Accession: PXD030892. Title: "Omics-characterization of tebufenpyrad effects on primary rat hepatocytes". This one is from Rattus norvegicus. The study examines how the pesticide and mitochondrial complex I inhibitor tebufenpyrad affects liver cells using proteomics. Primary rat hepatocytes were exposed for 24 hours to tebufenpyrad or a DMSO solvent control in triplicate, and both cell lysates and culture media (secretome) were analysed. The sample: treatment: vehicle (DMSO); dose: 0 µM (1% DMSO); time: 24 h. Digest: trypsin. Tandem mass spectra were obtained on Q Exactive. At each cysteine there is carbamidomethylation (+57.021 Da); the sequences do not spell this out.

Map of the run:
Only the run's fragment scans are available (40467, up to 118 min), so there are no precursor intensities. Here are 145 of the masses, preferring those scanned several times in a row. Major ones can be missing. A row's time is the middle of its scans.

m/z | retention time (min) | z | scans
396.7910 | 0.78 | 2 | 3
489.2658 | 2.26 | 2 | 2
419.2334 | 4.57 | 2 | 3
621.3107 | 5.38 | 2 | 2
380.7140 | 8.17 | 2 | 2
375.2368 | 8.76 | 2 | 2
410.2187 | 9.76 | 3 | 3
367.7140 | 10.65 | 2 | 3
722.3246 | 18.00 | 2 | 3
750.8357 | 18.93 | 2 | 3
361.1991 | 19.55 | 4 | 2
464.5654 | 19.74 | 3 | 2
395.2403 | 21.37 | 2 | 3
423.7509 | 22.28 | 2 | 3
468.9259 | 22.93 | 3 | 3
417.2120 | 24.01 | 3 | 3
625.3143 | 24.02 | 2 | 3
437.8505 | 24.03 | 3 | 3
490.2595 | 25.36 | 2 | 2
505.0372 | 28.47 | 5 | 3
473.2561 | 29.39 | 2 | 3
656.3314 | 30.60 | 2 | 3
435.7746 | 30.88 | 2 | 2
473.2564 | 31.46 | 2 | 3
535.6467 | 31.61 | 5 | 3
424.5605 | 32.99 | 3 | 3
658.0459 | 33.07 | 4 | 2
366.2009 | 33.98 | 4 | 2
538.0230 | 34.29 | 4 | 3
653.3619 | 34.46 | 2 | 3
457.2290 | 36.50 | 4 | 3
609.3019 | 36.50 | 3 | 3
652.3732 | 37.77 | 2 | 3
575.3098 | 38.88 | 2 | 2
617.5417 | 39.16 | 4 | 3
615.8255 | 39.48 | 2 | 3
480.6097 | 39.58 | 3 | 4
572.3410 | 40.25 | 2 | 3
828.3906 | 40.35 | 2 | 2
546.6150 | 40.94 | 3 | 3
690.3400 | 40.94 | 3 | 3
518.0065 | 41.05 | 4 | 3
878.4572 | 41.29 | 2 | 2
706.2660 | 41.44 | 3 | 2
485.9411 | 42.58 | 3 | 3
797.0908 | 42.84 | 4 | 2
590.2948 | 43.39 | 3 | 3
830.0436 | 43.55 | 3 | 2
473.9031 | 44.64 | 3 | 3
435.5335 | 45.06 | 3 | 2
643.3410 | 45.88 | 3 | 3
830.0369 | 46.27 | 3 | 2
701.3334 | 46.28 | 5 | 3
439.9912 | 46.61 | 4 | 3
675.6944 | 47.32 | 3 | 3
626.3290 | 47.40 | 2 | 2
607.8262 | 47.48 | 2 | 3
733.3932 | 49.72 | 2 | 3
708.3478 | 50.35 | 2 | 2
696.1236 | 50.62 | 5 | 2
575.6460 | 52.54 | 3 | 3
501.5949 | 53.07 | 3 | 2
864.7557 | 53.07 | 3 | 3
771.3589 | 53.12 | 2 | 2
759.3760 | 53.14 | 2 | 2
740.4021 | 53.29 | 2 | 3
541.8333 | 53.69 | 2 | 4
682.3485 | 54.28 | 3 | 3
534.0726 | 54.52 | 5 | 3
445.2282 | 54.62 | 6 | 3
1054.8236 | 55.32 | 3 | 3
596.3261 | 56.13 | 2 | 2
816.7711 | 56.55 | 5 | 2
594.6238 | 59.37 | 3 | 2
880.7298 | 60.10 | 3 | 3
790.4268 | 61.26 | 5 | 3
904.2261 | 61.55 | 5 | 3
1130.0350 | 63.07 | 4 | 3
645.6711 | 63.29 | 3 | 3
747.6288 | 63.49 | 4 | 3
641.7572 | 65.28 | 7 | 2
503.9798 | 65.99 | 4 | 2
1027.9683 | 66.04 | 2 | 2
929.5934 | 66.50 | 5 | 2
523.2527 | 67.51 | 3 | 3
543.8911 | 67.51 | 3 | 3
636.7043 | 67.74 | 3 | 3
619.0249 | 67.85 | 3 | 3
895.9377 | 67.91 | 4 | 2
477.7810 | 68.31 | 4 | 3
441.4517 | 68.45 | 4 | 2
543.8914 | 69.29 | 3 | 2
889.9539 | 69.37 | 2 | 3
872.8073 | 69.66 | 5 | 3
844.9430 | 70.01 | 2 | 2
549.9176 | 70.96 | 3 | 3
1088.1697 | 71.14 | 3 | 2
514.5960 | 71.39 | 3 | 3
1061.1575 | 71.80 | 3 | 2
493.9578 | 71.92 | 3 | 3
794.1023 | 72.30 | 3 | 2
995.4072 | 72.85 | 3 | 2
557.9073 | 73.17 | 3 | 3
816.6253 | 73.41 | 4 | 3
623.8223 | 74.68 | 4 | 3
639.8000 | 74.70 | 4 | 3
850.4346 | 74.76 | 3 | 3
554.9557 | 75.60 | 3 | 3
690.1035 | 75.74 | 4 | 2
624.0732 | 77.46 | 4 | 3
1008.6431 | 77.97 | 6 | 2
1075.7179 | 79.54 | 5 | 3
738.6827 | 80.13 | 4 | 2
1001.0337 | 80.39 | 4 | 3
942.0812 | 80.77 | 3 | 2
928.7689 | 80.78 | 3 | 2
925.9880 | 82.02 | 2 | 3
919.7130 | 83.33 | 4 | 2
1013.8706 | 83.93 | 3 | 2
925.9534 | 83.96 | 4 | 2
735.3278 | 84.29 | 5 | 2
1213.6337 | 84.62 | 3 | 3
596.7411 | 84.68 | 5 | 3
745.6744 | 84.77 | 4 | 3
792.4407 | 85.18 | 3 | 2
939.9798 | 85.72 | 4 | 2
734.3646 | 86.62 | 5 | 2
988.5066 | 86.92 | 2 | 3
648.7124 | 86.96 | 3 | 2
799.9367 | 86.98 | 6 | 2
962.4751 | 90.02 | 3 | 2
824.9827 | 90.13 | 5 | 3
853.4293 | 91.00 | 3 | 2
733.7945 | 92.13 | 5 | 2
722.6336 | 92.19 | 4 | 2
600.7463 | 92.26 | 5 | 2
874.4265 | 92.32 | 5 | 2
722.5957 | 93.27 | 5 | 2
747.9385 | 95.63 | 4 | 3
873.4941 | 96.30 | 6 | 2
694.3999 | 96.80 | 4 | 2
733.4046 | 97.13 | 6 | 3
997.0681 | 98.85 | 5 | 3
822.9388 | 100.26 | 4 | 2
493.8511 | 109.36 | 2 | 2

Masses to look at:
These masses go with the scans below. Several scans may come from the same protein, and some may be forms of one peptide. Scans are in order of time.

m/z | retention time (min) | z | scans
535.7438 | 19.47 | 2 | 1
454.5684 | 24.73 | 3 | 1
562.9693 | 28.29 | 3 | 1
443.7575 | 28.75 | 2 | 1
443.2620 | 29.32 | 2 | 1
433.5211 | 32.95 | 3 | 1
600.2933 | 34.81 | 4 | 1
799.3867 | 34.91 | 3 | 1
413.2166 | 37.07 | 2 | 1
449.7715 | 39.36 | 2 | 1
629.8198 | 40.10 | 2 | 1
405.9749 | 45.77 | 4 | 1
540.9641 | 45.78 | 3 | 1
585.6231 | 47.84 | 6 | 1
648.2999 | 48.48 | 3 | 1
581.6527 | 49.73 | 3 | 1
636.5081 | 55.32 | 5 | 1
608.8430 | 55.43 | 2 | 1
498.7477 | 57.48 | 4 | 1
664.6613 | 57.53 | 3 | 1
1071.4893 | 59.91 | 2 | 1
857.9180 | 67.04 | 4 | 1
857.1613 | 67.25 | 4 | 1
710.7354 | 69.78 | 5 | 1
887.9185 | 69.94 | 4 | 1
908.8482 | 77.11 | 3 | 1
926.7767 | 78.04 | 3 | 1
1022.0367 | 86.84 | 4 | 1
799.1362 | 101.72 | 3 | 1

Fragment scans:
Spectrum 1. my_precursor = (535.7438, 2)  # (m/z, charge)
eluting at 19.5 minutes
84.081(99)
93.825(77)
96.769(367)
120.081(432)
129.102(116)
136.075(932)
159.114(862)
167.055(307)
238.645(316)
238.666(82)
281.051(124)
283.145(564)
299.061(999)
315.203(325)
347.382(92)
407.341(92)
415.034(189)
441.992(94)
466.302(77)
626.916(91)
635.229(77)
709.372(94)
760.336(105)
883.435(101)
Assignments:
y(3): 315.203
y(8): 760.336
y(1)-H2O: 129.102
a(2): 283.145
immonium K-NH3: 84.081
immonium F: 120.081
immonium Y: 136.075
Best candidate: YFGGTDDPAK
Match probability: 60%
Protein: Carboxylesterase 1D (Ces1d, P16303), if the peptide is right

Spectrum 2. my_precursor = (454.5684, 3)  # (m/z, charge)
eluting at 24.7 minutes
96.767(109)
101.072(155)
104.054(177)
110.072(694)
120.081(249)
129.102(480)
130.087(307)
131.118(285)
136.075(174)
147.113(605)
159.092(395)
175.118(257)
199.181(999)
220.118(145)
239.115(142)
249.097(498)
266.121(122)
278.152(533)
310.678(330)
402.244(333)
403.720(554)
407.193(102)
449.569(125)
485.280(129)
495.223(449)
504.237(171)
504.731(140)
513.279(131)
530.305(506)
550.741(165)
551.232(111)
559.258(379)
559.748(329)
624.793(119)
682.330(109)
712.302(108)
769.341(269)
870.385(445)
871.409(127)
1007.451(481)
Assignments:
y(1): 147.113
y(2): 278.152
y(3): 407.193
y(5): 682.330
y(6): 769.341
y(7): 870.385
y(8): 1007.451
y(8)²⁺: 504.237
y(10)²⁺: 624.793
y(1)-H2O: 129.102
y(1)-NH3: 130.087
y(8)-H2O²⁺: 495.223
y(9)-H2O²⁺: 559.258
y(9)-NH3²⁺: 559.748
a(2): 199.181
int. HT: 239.115
int. QH: 266.121
immonium Q: 101.072
immonium M: 104.054
immonium H: 110.072
immonium F: 120.081
Best candidate: IIQHTSFQEMK
Match probability: 99%
Protein: Sulfotransferase 1E1 (Sult1e1, P52844)

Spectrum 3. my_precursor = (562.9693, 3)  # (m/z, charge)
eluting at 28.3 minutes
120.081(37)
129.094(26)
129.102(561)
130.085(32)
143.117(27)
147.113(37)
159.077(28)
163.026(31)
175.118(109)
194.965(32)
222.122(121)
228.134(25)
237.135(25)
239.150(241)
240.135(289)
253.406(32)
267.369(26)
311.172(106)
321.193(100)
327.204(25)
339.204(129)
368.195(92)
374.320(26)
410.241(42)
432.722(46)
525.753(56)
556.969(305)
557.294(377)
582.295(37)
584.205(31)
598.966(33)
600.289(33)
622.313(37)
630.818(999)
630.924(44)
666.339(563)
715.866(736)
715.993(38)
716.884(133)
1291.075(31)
Assignments:
y(1): 175.118
y(6)²⁺: 368.195
y(7)²⁺: 432.722
y(9)²⁺: 525.753
y(10)²⁺: 582.295
y(11)²⁺: 630.818
y(12)²⁺: 666.339
y(13)²⁺: 715.866
y(11)-NH3²⁺: 622.313
b(2)-H2O: 239.150
b(2)-NH3: 240.135
b(3)-NH3: 339.204
b(4)-NH3: 410.241
precursor-H2O³⁺: 556.969
precursor-NH3³⁺: 557.294
immonium F: 120.081
Best candidate: QKVAPLGEEFREGAR
Match probability: 99%
Protein: Apolipoprotein A-I (APOA1, P15497, Bos taurus), a common contaminant

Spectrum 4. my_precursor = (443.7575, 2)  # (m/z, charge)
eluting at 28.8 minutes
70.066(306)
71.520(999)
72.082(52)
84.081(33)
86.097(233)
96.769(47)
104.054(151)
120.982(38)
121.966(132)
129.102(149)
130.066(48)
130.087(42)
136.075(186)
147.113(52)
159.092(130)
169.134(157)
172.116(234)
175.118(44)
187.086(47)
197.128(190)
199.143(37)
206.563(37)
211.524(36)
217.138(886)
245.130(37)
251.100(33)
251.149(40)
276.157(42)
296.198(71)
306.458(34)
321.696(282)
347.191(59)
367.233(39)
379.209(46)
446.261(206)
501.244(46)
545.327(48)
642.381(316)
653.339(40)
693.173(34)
Assignments:
y(1): 147.113
y(2): 276.157
y(3): 347.191
y(4): 446.261
y(5): 545.327
y(6): 642.381
y(6)²⁺: 321.696
b(2): 245.130
y(1)-H2O: 129.102
y(1)-NH3: 130.087
a(2): 217.138
int. PV-CO: 169.134
int. PV: 197.128
int. VV: 199.143
int. PVV: 296.198
int. PVVA: 367.233
immonium P: 70.066
immonium V: 72.082
immonium K-NH3: 84.081
immonium L/I: 86.097
immonium M: 104.054
Best candidate: MIPVVAEK
Match probability: 99%
Protein: Carboxylesterase 1D (Ces1d, P16303)

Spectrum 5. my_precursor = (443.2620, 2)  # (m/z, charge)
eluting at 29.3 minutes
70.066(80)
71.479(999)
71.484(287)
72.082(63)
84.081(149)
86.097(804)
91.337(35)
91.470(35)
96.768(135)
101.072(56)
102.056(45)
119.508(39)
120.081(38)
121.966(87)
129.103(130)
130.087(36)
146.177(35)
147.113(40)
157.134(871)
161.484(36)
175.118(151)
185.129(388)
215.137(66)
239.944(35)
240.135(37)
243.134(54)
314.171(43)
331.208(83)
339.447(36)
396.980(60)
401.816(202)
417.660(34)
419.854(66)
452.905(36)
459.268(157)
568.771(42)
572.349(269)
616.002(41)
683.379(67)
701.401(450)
Assignments:
y(1): 175.118
y(3): 331.208
y(4): 459.268
y(5): 572.349
y(6): 701.401
b(2): 185.129
b(3): 314.171
y(6)-H2O: 683.379
a(2): 157.134
int. LE-CO: 215.137
int. LE: 243.134
immonium V: 72.082
immonium L/I: 86.097
immonium Q: 101.072
immonium E: 102.056
Best candidate: ALELQGVR
Match probability: 99%
Protein: Tetratricopeptide repeat protein 36 (Ttc36, Q66H45)

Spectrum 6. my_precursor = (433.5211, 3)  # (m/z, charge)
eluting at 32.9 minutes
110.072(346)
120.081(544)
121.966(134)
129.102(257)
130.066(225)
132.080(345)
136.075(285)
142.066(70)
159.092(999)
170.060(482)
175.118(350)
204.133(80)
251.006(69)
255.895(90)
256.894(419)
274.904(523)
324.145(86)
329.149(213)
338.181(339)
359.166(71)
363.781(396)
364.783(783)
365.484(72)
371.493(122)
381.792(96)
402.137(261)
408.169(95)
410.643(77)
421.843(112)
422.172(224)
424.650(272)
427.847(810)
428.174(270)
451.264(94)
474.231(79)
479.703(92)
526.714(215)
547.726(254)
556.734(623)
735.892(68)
Assignments:
y(1): 175.118
y(2): 338.181
y(3): 451.264
y(5)²⁺: 359.166
y(8)²⁺: 556.734
y(8)³⁺: 371.493
b(2): 324.145
b(6)²⁺: 424.650
y(8)-H2O²⁺: 547.726
precursor-NH3³⁺: 427.847
immonium H: 110.072
immonium Y: 136.075
immonium W: 159.092
Best candidate: WHEEVEIYR with a calcium ion in place of two protons (+37.947 Da); the site is not settled
Match probability: 90%
Protein: Apolipoprotein A-I (APOA1, P15497, Bos taurus), a common contaminant

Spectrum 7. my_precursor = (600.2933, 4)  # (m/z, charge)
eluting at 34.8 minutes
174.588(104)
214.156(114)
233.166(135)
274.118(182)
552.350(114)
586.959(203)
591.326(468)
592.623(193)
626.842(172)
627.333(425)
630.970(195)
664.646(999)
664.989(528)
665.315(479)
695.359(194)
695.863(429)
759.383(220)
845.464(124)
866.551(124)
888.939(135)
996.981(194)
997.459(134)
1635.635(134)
Assignments:
y(10)²⁺: 591.326
y(11)²⁺: 626.842
y(12)²⁺: 695.359
y(13)²⁺: 759.383
y(15)³⁺: 592.623
y(16)³⁺: 630.970
y(17)³⁺: 664.646
b(3)-H2O: 274.118
y(12)²⁺ isotope: 695.863
Best candidate: GSFITDEEQHACPRPAPQLSR as its M+2 isotope
Match probability: 90%
Protein: Alpha-methylacyl-CoA racemase (Amacr, P70473)

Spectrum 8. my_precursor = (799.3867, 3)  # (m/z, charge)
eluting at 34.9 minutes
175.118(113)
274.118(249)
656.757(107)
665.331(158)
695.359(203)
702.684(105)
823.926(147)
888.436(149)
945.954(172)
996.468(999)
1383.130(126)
Assignments:
y(1): 175.118
y(12)²⁺: 695.359
y(14)²⁺: 823.926
y(15)²⁺: 888.436
y(16)²⁺: 945.954
y(17)²⁺: 996.468
b(3)-H2O: 274.118
Best candidate: GSFITDEEQHACPRPAPQLSR
Match probability: 90%
Protein: Alpha-methylacyl-CoA racemase (Amacr, P70473)

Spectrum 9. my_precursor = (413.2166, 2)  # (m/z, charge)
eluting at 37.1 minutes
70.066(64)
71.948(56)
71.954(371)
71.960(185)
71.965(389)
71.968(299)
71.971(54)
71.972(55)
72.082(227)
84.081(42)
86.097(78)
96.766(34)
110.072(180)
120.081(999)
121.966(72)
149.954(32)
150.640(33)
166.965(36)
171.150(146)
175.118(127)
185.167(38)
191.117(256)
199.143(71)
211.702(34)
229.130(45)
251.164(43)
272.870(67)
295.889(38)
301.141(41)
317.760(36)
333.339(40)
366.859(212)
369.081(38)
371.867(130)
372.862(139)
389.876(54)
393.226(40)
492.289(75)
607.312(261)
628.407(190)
Assignments:
y(1): 175.118
y(3): 393.226
y(4): 492.289
y(5): 607.312
y(2)-NH3: 229.130
a(2): 191.117
immonium V: 72.082
immonium F: 120.081
Best candidate: FADVFAR
Match probability: 95%
Protein: Alpha-methylacyl-CoA racemase (Amacr, P70473)

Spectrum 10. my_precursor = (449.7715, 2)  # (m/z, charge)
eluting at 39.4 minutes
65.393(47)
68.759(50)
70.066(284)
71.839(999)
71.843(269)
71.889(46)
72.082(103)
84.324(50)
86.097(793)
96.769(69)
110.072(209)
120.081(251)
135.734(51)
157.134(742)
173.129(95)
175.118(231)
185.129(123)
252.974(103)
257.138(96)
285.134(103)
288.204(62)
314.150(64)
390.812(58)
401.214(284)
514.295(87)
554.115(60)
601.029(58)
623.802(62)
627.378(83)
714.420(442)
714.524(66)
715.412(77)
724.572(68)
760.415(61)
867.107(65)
Assignments:
y(1): 175.118
y(3): 401.214
y(4): 514.295
y(5): 627.378
y(6): 714.420
b(2): 185.129
a(2): 157.134
immonium P: 70.066
immonium L/I: 86.097
Best candidate: AISLLPER
Match probability: 99%
Protein: Tetratricopeptide repeat protein 36 (Ttc36, Q66H45)

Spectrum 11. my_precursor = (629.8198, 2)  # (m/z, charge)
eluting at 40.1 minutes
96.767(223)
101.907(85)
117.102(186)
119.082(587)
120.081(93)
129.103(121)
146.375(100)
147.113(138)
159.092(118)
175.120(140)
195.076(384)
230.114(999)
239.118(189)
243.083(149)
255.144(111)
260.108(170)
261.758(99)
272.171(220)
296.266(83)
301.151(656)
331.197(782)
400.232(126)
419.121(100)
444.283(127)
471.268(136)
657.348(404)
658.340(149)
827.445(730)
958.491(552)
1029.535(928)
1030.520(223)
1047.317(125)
Assignments:
y(1): 175.120
y(2): 272.171
y(3): 400.232
y(4): 471.268
y(5): 657.348
y(7): 827.445
y(8): 958.491
y(9): 1029.535
b(2): 230.114
b(3): 301.151
y(2)-NH3: 255.144
int. AMG: 260.108
immonium W: 159.092
Best candidate: TQAMGLWAQPR
Match probability: 99%
Protein: Alpha-methylacyl-CoA racemase (Amacr, P70473)

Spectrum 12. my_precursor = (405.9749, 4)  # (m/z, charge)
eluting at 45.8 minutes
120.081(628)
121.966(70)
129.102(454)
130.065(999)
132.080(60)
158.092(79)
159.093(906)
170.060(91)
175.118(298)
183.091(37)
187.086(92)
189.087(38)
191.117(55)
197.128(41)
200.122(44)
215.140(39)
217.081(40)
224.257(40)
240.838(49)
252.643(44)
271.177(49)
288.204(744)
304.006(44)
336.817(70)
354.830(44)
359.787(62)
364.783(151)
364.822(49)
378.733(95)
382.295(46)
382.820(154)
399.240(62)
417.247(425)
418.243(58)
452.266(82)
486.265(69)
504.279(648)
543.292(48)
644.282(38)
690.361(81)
Assignments:
y(1): 175.118
y(2): 288.204
y(3): 417.247
y(4): 504.279
y(4)²⁺: 252.643
y(5): 690.361
y(1)-NH3: 158.092
y(2)-NH3: 271.177
y(3)-H2O: 399.240
y(3)-H2O²⁺: 200.122
y(4)-H2O: 486.265
int. SE-CO: 189.087
int. SE: 217.081
immonium F: 120.081
immonium W: 159.093
Best candidate: LKDKEVAFWSELR
Match probability: 90%
Protein: Carboxylesterase 1D (Ces1d, P16303)

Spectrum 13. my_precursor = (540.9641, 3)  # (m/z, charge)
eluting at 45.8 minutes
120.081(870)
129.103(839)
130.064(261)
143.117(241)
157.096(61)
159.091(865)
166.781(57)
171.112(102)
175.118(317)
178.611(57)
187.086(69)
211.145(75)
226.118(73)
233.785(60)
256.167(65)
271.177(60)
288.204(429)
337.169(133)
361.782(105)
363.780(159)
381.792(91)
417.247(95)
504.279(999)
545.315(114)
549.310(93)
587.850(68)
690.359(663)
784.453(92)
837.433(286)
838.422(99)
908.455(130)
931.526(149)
The same neutral mass as scan 12, in a different charge state and at about the same time. The peaks in common include scan 12's y(1), y(2), y(3), y(4) and y(5).
Assignments:
y(1): 175.118
y(2): 288.204
y(3): 417.247
y(4): 504.279
y(5): 690.359
y(6): 837.433
y(7): 908.455
b(7): 784.453
b(8): 931.526
y(2)-NH3: 271.177
y(5)-NH3²⁺: 337.169
int. VA-CO: 143.117
int. VA: 171.112
immonium F: 120.081
immonium W: 159.091
Best candidate: LKDKEVAFWSELR
Match probability: 98%
Protein: Carboxylesterase 1D (Ces1d, P16303)

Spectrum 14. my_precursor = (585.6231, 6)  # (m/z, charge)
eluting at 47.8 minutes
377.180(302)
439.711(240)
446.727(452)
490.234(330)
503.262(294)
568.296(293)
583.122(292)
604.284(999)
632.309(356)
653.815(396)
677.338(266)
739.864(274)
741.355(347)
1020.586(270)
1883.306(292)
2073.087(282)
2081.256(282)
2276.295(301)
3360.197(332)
Assignments:
y(3): 377.180
y(7)²⁺: 446.727
y(8)²⁺: 503.262
y(10)²⁺: 632.309
y(12)²⁺: 739.864
b(7): 741.355
b(8)²⁺: 439.711
b(9)²⁺: 490.234
b(11)²⁺: 604.284
b(12)²⁺: 653.815
b(18)³⁺: 677.338
Best candidate: RDPSVGEHTVEVLKDYGFSQEEIHQLHSDR as its M+1 isotope
Match probability: 90%
Protein: Alpha-methylacyl-CoA racemase (Amacr, P70473)

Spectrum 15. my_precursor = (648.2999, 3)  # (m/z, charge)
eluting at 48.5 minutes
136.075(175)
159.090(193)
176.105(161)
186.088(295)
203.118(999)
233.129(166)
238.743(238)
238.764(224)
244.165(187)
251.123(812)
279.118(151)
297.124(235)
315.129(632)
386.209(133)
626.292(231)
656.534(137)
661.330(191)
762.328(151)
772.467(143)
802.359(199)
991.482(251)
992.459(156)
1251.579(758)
Assignments:
y(5): 661.330
y(10): 1251.579
y(10)²⁺: 626.292
b(2): 279.118
a(2): 251.123
int. GQ: 186.088
int. EGQ: 315.129
immonium Y: 136.075
immonium W: 159.090
Best candidate: FMEGQVPYGSWYDHVK
Match probability: 90%
Protein: Sulfotransferase 1E1 (Sult1e1, P52844)

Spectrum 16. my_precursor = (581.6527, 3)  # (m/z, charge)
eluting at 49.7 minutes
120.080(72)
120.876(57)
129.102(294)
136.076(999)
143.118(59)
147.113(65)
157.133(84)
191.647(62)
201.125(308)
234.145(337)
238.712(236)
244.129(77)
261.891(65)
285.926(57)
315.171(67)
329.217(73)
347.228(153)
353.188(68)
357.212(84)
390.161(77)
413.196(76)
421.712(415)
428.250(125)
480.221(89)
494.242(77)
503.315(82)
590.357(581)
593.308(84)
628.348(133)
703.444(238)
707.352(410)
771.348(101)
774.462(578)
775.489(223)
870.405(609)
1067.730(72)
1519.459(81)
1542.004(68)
Assignments:
y(1): 147.113
y(2): 234.145
y(3): 347.228
y(5): 503.315
y(6): 590.357
y(7): 703.444
y(8): 774.462
b(5): 480.221
b(6): 593.308
b(7): 707.352
b(8): 870.405
y(1)-H2O: 129.102
y(3)-H2O: 329.217
a(2): 143.118
int. LS: 201.125
int. SGV: 244.129
int. LSGV: 357.212
immonium Y: 136.076
Best candidate: VAGHDINYVALSGVLSK
Match probability: 99%
Protein: Alpha-methylacyl-CoA racemase (Amacr, P70473)

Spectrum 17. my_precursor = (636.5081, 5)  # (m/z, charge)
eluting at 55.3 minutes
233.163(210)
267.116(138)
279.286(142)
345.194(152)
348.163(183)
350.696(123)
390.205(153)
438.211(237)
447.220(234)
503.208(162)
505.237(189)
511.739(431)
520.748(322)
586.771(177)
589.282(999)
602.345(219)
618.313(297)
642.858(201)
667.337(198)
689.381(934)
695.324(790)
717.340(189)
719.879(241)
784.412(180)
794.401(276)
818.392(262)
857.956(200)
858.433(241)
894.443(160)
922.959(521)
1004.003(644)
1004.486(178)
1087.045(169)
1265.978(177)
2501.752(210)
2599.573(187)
Assignments:
y(5): 602.345
y(6): 689.381
y(6)²⁺: 345.194
y(12)²⁺: 719.879
y(13)²⁺: 784.412
y(14)²⁺: 857.956
y(16)²⁺: 1004.003
b(7): 695.324
b(7)²⁺: 348.163
b(9)²⁺: 447.220
b(10)²⁺: 520.748
b(9)-H2O²⁺: 438.211
b(10)-H2O²⁺: 511.739
Best candidate: SHRDAGAPTFMYEFEYRPSFVSAMRPK as its M+1 isotope
Match probability: 90%
Protein: Carboxylesterase 1D (Ces1d, P16303)

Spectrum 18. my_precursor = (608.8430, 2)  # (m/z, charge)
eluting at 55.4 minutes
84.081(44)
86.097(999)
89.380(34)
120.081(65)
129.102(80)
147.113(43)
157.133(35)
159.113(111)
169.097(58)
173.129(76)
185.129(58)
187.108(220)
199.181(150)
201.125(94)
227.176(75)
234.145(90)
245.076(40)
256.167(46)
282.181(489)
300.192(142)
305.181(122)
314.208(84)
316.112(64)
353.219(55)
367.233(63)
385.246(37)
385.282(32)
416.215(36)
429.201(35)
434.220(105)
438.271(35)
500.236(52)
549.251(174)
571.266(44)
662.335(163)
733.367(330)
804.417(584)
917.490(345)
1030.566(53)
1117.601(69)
Assignments:
y(1): 147.113
y(2): 234.145
y(3): 305.181
y(4): 434.220
y(5): 549.251
y(6): 662.335
y(7): 733.367
y(8): 804.417
y(9): 917.490
y(10): 1030.566
y(11): 1117.601
b(2): 187.108
b(3): 300.192
y(1)-H2O: 129.102
y(4)-H2O: 416.215
b(2)-H2O: 169.097
b(3)-H2O: 282.181
a(2): 159.113
int. LA-CO: 157.133
int. SI-CO: 173.129
int. LA: 185.129
int. IL-CO: 199.181
int. SI: 201.125
int. IL: 227.176
int. DE: 245.076
int. LAA: 256.167
int. SIL: 314.208
int. DEA: 316.112
int. SILA: 385.246
immonium K-NH3: 84.081
immonium L/I: 86.097
Best candidate: VSILAAIDEASK
Match probability: 99%
Protein: Apolipoprotein A-I (APOA1, P15497, Bos taurus), a common contaminant

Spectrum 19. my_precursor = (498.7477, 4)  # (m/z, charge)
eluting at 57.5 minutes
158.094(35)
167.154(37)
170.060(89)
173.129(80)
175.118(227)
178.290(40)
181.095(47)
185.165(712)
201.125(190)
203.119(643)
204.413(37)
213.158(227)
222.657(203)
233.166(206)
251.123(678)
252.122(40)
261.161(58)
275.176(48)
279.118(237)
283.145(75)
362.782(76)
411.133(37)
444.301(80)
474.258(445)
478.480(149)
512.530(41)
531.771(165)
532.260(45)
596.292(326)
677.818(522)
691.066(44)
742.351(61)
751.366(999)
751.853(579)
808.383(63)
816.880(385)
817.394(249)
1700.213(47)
Assignments:
y(1): 175.118
y(3): 444.301
y(3)²⁺: 222.657
y(7)²⁺: 474.258
y(8)²⁺: 531.771
y(9)²⁺: 596.292
y(10)²⁺: 677.818
y(11)²⁺: 751.366
y(12)²⁺: 816.880
b(2): 213.158
y(1)-NH3: 158.094
y(11)-H2O²⁺: 742.351
a(2): 185.165
int. LF-CO: 233.166
int. FM-CO: 251.123
int. LF: 261.161
int. FM: 279.118
Best candidate: VLFMFYEDMKEDIRR
Match probability: 99%
Protein: Sulfotransferase 1E1 (Sult1e1, P52844)

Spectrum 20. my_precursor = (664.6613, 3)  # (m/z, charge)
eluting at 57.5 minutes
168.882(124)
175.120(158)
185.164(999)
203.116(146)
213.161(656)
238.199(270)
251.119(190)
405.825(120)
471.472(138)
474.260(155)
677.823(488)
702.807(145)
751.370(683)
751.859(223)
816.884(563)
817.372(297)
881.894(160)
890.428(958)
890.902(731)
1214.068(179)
Same neutral mass as scan 19, in a different charge state and at about the same time. Recurring here: scan 19's b(2), y(1), y(7)²⁺, y(10)²⁺, y(11)²⁺ and y(12)²⁺.
Assignments:
y(1): 175.120
y(7)²⁺: 474.260
y(10)²⁺: 677.823
y(11)²⁺: 751.370
y(12)²⁺: 816.884
y(13)²⁺: 890.428
b(2): 213.161
y(13)-NH3²⁺: 881.894
a(2): 185.164
Best candidate: VLFMFYEDMKEDIRR
Match probability: 90%
Protein: Sulfotransferase 1E1 (Sult1e1, P52844)

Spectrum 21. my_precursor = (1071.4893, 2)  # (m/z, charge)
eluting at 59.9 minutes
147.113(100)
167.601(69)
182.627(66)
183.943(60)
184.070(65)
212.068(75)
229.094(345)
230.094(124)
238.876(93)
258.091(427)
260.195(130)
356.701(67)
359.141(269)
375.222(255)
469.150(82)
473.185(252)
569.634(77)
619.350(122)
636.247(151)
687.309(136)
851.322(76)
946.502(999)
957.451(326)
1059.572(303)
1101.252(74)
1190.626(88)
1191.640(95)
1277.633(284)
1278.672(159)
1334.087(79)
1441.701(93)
Assignments:
y(1): 147.113
y(2): 260.195
y(3): 375.222
y(5): 619.350
y(8): 946.502
y(9): 1059.572
y(10): 1190.626
y(11): 1277.633
b(2): 229.094
b(2)-NH3: 212.068
b(4)-NH3: 469.150
int. PC-CO: 230.094
int. PC: 258.091
int. PCT: 359.141
int. NPCT: 473.185
int. PCTNY: 636.247
y(10) isotope: 1191.640
Best candidate: NNPCTNYSMLPETMIDLK as its M+1 isotope
Match probability: 90%
Next best: NNPCTN[+0.9840]YSMLPETMIDLK (10%)
The 1 Da shift has two readings: isotope or deamidation.
Protein: Sulfotransferase 1E1 (Sult1e1, P52844)

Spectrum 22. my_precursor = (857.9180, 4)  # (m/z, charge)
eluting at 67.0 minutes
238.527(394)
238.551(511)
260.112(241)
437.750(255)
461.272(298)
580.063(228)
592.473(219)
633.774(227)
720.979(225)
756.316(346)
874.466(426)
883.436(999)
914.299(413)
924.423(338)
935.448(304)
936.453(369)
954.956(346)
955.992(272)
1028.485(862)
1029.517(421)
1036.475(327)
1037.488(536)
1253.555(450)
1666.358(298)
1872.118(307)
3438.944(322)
Assignments:
y(4): 461.272
y(9): 1036.475
y(18)²⁺: 954.956
y(19)²⁺: 1028.485
b(9): 924.423
b(10): 1037.488
b(12)-H2O: 1253.555
Best candidate: TVIGDHGDELFSVFGSPFLKDGASEEETNLSK as its M+3 isotope
Match probability: 40%
Next best: TVIGDHGDEIFSVFGSPFLKDGASEEETNLSK as its M+3 isotope (20%)
Leucine and isoleucine cannot be told apart here.
Protein: Carboxylesterase 1D (Ces1d, P16303), if the peptide is right

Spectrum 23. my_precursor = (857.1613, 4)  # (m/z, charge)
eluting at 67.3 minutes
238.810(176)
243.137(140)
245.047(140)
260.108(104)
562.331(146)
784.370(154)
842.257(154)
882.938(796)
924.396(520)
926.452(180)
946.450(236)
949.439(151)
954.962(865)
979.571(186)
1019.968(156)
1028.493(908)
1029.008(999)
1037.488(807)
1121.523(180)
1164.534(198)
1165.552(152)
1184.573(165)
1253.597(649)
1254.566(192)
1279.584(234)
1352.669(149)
Assignments:
y(8): 949.439
y(11): 1164.534
y(12): 1279.584
y(16)²⁺: 882.938
y(17)²⁺: 926.452
y(18)²⁺: 954.962
y(19)²⁺: 1028.493
b(9): 924.396
b(10): 1037.488
b(11): 1184.573
y(18)-NH3²⁺: 946.450
y(19)-NH3²⁺: 1019.968
b(12)-H2O: 1253.597
b(13)-H2O: 1352.669
Best candidate: TVIGDHGDELFSVFGSPFLKDGASEEETNLSK
Match probability: 65%
Next best: TVIGDHGDEIFSVFGSPFLKDGASEEETNLSK (25%)
Leucine and isoleucine cannot be told apart here.
Protein: Carboxylesterase 1D (Ces1d, P16303)

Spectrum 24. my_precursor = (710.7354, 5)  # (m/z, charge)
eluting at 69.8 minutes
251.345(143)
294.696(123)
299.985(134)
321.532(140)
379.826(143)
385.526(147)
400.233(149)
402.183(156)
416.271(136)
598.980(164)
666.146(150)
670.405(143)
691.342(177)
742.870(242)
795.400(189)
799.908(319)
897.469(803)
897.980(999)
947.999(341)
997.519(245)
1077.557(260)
Assignments:
y(5): 691.342
y(12)²⁺: 742.870
y(15)²⁺: 897.469
y(16)²⁺: 947.999
y(17)²⁺: 997.519
y(18)²⁺: 1077.557
int. CQI: 402.183
Best candidate: AEWCQIFDGTDACVTPVLTLEEALHHQHNR as its M+2 isotope
Match probability: 55%
Protein: Alpha-methylacyl-CoA racemase (Amacr, P70473), if the peptide is right

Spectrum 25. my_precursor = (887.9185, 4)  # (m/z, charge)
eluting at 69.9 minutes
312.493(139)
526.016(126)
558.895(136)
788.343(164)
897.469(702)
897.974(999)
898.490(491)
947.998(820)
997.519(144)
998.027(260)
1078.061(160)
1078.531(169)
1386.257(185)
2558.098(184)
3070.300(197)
Assignments:
y(15)²⁺: 897.469
y(16)²⁺: 947.998
y(17)²⁺: 997.519
b(6): 788.343
y(15)²⁺ isotope: 897.974
y(17)²⁺ isotope: 998.027
Best candidate: AEWCQIFDGTDACVTPVLTLEEALHHQHNR as its M+1 isotope
Match probability: 60%
Protein: Alpha-methylacyl-CoA racemase (Amacr, P70473), if the peptide is right

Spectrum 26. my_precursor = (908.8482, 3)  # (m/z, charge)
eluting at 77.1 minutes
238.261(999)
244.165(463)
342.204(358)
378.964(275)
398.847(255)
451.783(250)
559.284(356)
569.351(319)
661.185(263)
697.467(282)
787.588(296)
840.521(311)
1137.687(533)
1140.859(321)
Assignments:
y(2): 244.165
y(8): 840.521
y(11): 1137.687
y(11)²⁺: 569.351
b(3): 342.204
Best candidate: LDLLGNPKESYPFLPTVIDGVVLPK
Match probability: 60%
Protein: Carboxylesterase 1D (Ces1d, P16303), if the peptide is right

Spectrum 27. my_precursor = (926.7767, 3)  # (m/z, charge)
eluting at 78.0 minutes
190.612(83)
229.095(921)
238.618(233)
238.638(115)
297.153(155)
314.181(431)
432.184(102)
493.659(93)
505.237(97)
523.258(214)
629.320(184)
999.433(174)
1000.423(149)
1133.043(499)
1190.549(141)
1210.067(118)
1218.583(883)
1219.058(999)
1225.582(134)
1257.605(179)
Assignments:
y(5): 523.258
y(11): 1225.582
y(22)²⁺: 1133.043
y(23)²⁺: 1190.549
y(24)²⁺: 1219.058
b(3): 229.095
y(5)-H2O: 505.237
y(24)-H2O²⁺: 1210.067
Best candidate: GGNIGDGGGAADRVIN[+0.9840]QILTEMDGMSTK
Match probability: 35%
Next best: GGNIGDGGGAADRVINQ[+0.9840]ILTEMDGMSTK (10%); GGNIGDGGGAADRVINQILTEMDGMSTK as its M+1 isotope (5%)
Protein: Transitional endoplasmic reticulum ATPase (Vcp, P46462), if the peptide is right

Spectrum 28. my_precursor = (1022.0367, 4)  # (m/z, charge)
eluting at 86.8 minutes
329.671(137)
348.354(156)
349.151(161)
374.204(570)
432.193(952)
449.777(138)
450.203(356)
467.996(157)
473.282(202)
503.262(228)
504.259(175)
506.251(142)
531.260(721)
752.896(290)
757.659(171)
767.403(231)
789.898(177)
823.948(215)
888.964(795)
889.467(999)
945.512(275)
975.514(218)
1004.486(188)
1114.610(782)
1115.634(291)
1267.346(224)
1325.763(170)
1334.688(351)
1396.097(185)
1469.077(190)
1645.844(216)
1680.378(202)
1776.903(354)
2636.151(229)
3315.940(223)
Assignments:
y(10): 1114.610
y(12): 1334.688
y(14)²⁺: 789.898
y(16): 1776.903
y(16)²⁺: 888.964
y(17)²⁺: 945.512
b(3): 349.151
b(4): 450.203
b(4)-H2O: 432.193
b(5)-H2O: 531.260
int. FGWI: 504.259
y(16)²⁺ isotope: 889.467
Best candidate: SFNTVPYIVGINKQEFGWIIPTLMGYPLSEGKLDQK as its M+2 isotope
Match probability: 30%
Next best: SFNTVPYIVGIN[+0.9840]KQEFGWIIPTLMGYPLSEGKLDQK as its M+1 isotope (25%); SFNTVPYIVGINKQ[+0.9840]EFGWIIPTLMGYPLSEGKLDQK as its M+1 isotope (5%)
The 1 Da shift has two readings: isotope or deamidation.
Protein: Carboxylesterase 1D (Ces1d, P16303), if the peptide is right

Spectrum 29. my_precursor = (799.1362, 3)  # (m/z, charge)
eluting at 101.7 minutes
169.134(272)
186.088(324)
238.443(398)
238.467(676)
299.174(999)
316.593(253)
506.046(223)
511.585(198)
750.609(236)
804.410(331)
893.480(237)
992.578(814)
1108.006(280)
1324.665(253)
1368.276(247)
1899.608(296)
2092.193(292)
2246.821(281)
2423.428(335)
Assignments:
y(8): 804.410
b(2): 186.088
b(3): 299.174
Best candidate: QGLLPVLESLKVSILAAIDEASK as its M+1 isotope
Match probability: 60%
Protein: Apolipoprotein A-I (APOA1, P15497, Bos taurus), a common contaminant, if the peptide is right

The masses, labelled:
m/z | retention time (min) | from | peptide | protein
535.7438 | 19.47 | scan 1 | YFGGTDDPAK (uncertain) | Ces1d, if the peptide is right
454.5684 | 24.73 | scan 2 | IIQHTSFQEMK | Sult1e1
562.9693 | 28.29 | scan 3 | QKVAPLGEEFREGAR | APOA1 of Bos taurus, a contaminant
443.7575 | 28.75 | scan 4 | MIPVVAEK | Ces1d
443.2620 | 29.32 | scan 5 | ALELQGVR | Ttc36
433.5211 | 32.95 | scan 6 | WHEEVEIYR + a calcium ion in place of two protons (+37.947 Da) (site open) | APOA1 of Bos taurus, a contaminant
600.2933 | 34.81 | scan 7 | GSFITDEEQHACPRPAPQLSR as its M+2 isotope | Amacr
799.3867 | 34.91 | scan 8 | GSFITDEEQHACPRPAPQLSR | Amacr
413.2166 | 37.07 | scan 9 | FADVFAR | Amacr
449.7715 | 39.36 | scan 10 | AISLLPER | Ttc36
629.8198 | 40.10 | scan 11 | TQAMGLWAQPR | Amacr
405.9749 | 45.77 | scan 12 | LKDKEVAFWSELR | Ces1d
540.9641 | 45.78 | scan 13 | LKDKEVAFWSELR | Ces1d
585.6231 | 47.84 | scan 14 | RDPSVGEHTVEVLKDYGFSQEEIHQLHSDR as its M+1 isotope | Amacr
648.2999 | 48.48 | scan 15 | FMEGQVPYGSWYDHVK | Sult1e1
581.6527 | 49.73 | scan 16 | VAGHDINYVALSGVLSK | Amacr
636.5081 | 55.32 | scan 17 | SHRDAGAPTFMYEFEYRPSFVSAMRPK as its M+1 isotope | Ces1d
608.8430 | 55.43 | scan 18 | VSILAAIDEASK | APOA1 of Bos taurus, a contaminant
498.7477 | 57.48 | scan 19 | VLFMFYEDMKEDIRR | Sult1e1
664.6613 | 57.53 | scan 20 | VLFMFYEDMKEDIRR | Sult1e1
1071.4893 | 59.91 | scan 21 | NNPCTNYSMLPETMIDLK as its M+1 isotope | Sult1e1
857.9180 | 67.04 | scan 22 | TVIGDHGDELFSVFGSPFLKDGASEEETNLSK as its M+3 isotope (only a guess) | Ces1d, if the peptide is right
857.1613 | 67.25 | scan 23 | TVIGDHGDELFSVFGSPFLKDGASEEETNLSK (I or L uncertain) | Ces1d
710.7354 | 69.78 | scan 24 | AEWCQIFDGTDACVTPVLTLEEALHHQHNR as its M+2 isotope (uncertain) | Amacr, if the peptide is right
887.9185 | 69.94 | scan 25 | AEWCQIFDGTDACVTPVLTLEEALHHQHNR as its M+1 isotope (uncertain) | Amacr, if the peptide is right
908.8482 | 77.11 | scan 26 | LDLLGNPKESYPFLPTVIDGVVLPK (uncertain) | Ces1d, if the peptide is right
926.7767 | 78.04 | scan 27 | GGNIGDGGGAADRVIN[+0.9840]QILTEMDGMSTK (only a guess) | Vcp, if the peptide is right
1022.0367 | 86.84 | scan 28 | SFNTVPYIVGINKQEFGWIIPTLMGYPLSEGKLDQK as its M+2 isotope (only a guess) | Ces1d, if the peptide is right
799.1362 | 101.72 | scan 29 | QGLLPVLESLKVSILAAIDEASK as its M+1 isotope (uncertain) | APOA1 of Bos taurus, a contaminant, if the peptide is right

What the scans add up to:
- Scans 2, 15, 19, 20 and 21: 4 peptides of Sulfotransferase 1E1 (Sult1e1, P52844). These scans cover residues 162-177, 188-202 and 223-251 of its 295 residues.
- Scans 3, 6 and 18: 3 peptides of Apolipoprotein A-I (APOA1, P15497, Bos taurus), a common contaminant. These scans cover residues 131-154 and 249-260 of its 265 residues. Scan 29 may belong here too.
- Scans 4, 12, 13, 17 and 23: 4 peptides of Carboxylesterase 1D (Ces1d, P16303). These scans cover residues 393-400, 434-492 and 537-549 of its 565 residues. Scans 1, 22, 26 and 28 may belong here too.
- Scans 5 and 10: 2 peptides of Tetratricopeptide repeat protein 36 (Ttc36, Q66H45). These scans cover residues 50-57 and 74-81 of its 186 residues.
- Scans 7, 8, 9, 11, 14 and 16: 5 peptides of Alpha-methylacyl-CoA racemase (Amacr, P70473). These scans cover residues 119-135, 198-208, 271-277, 313-333 and 342-371 of its 382 residues. Scans 24 and 25 may belong here too.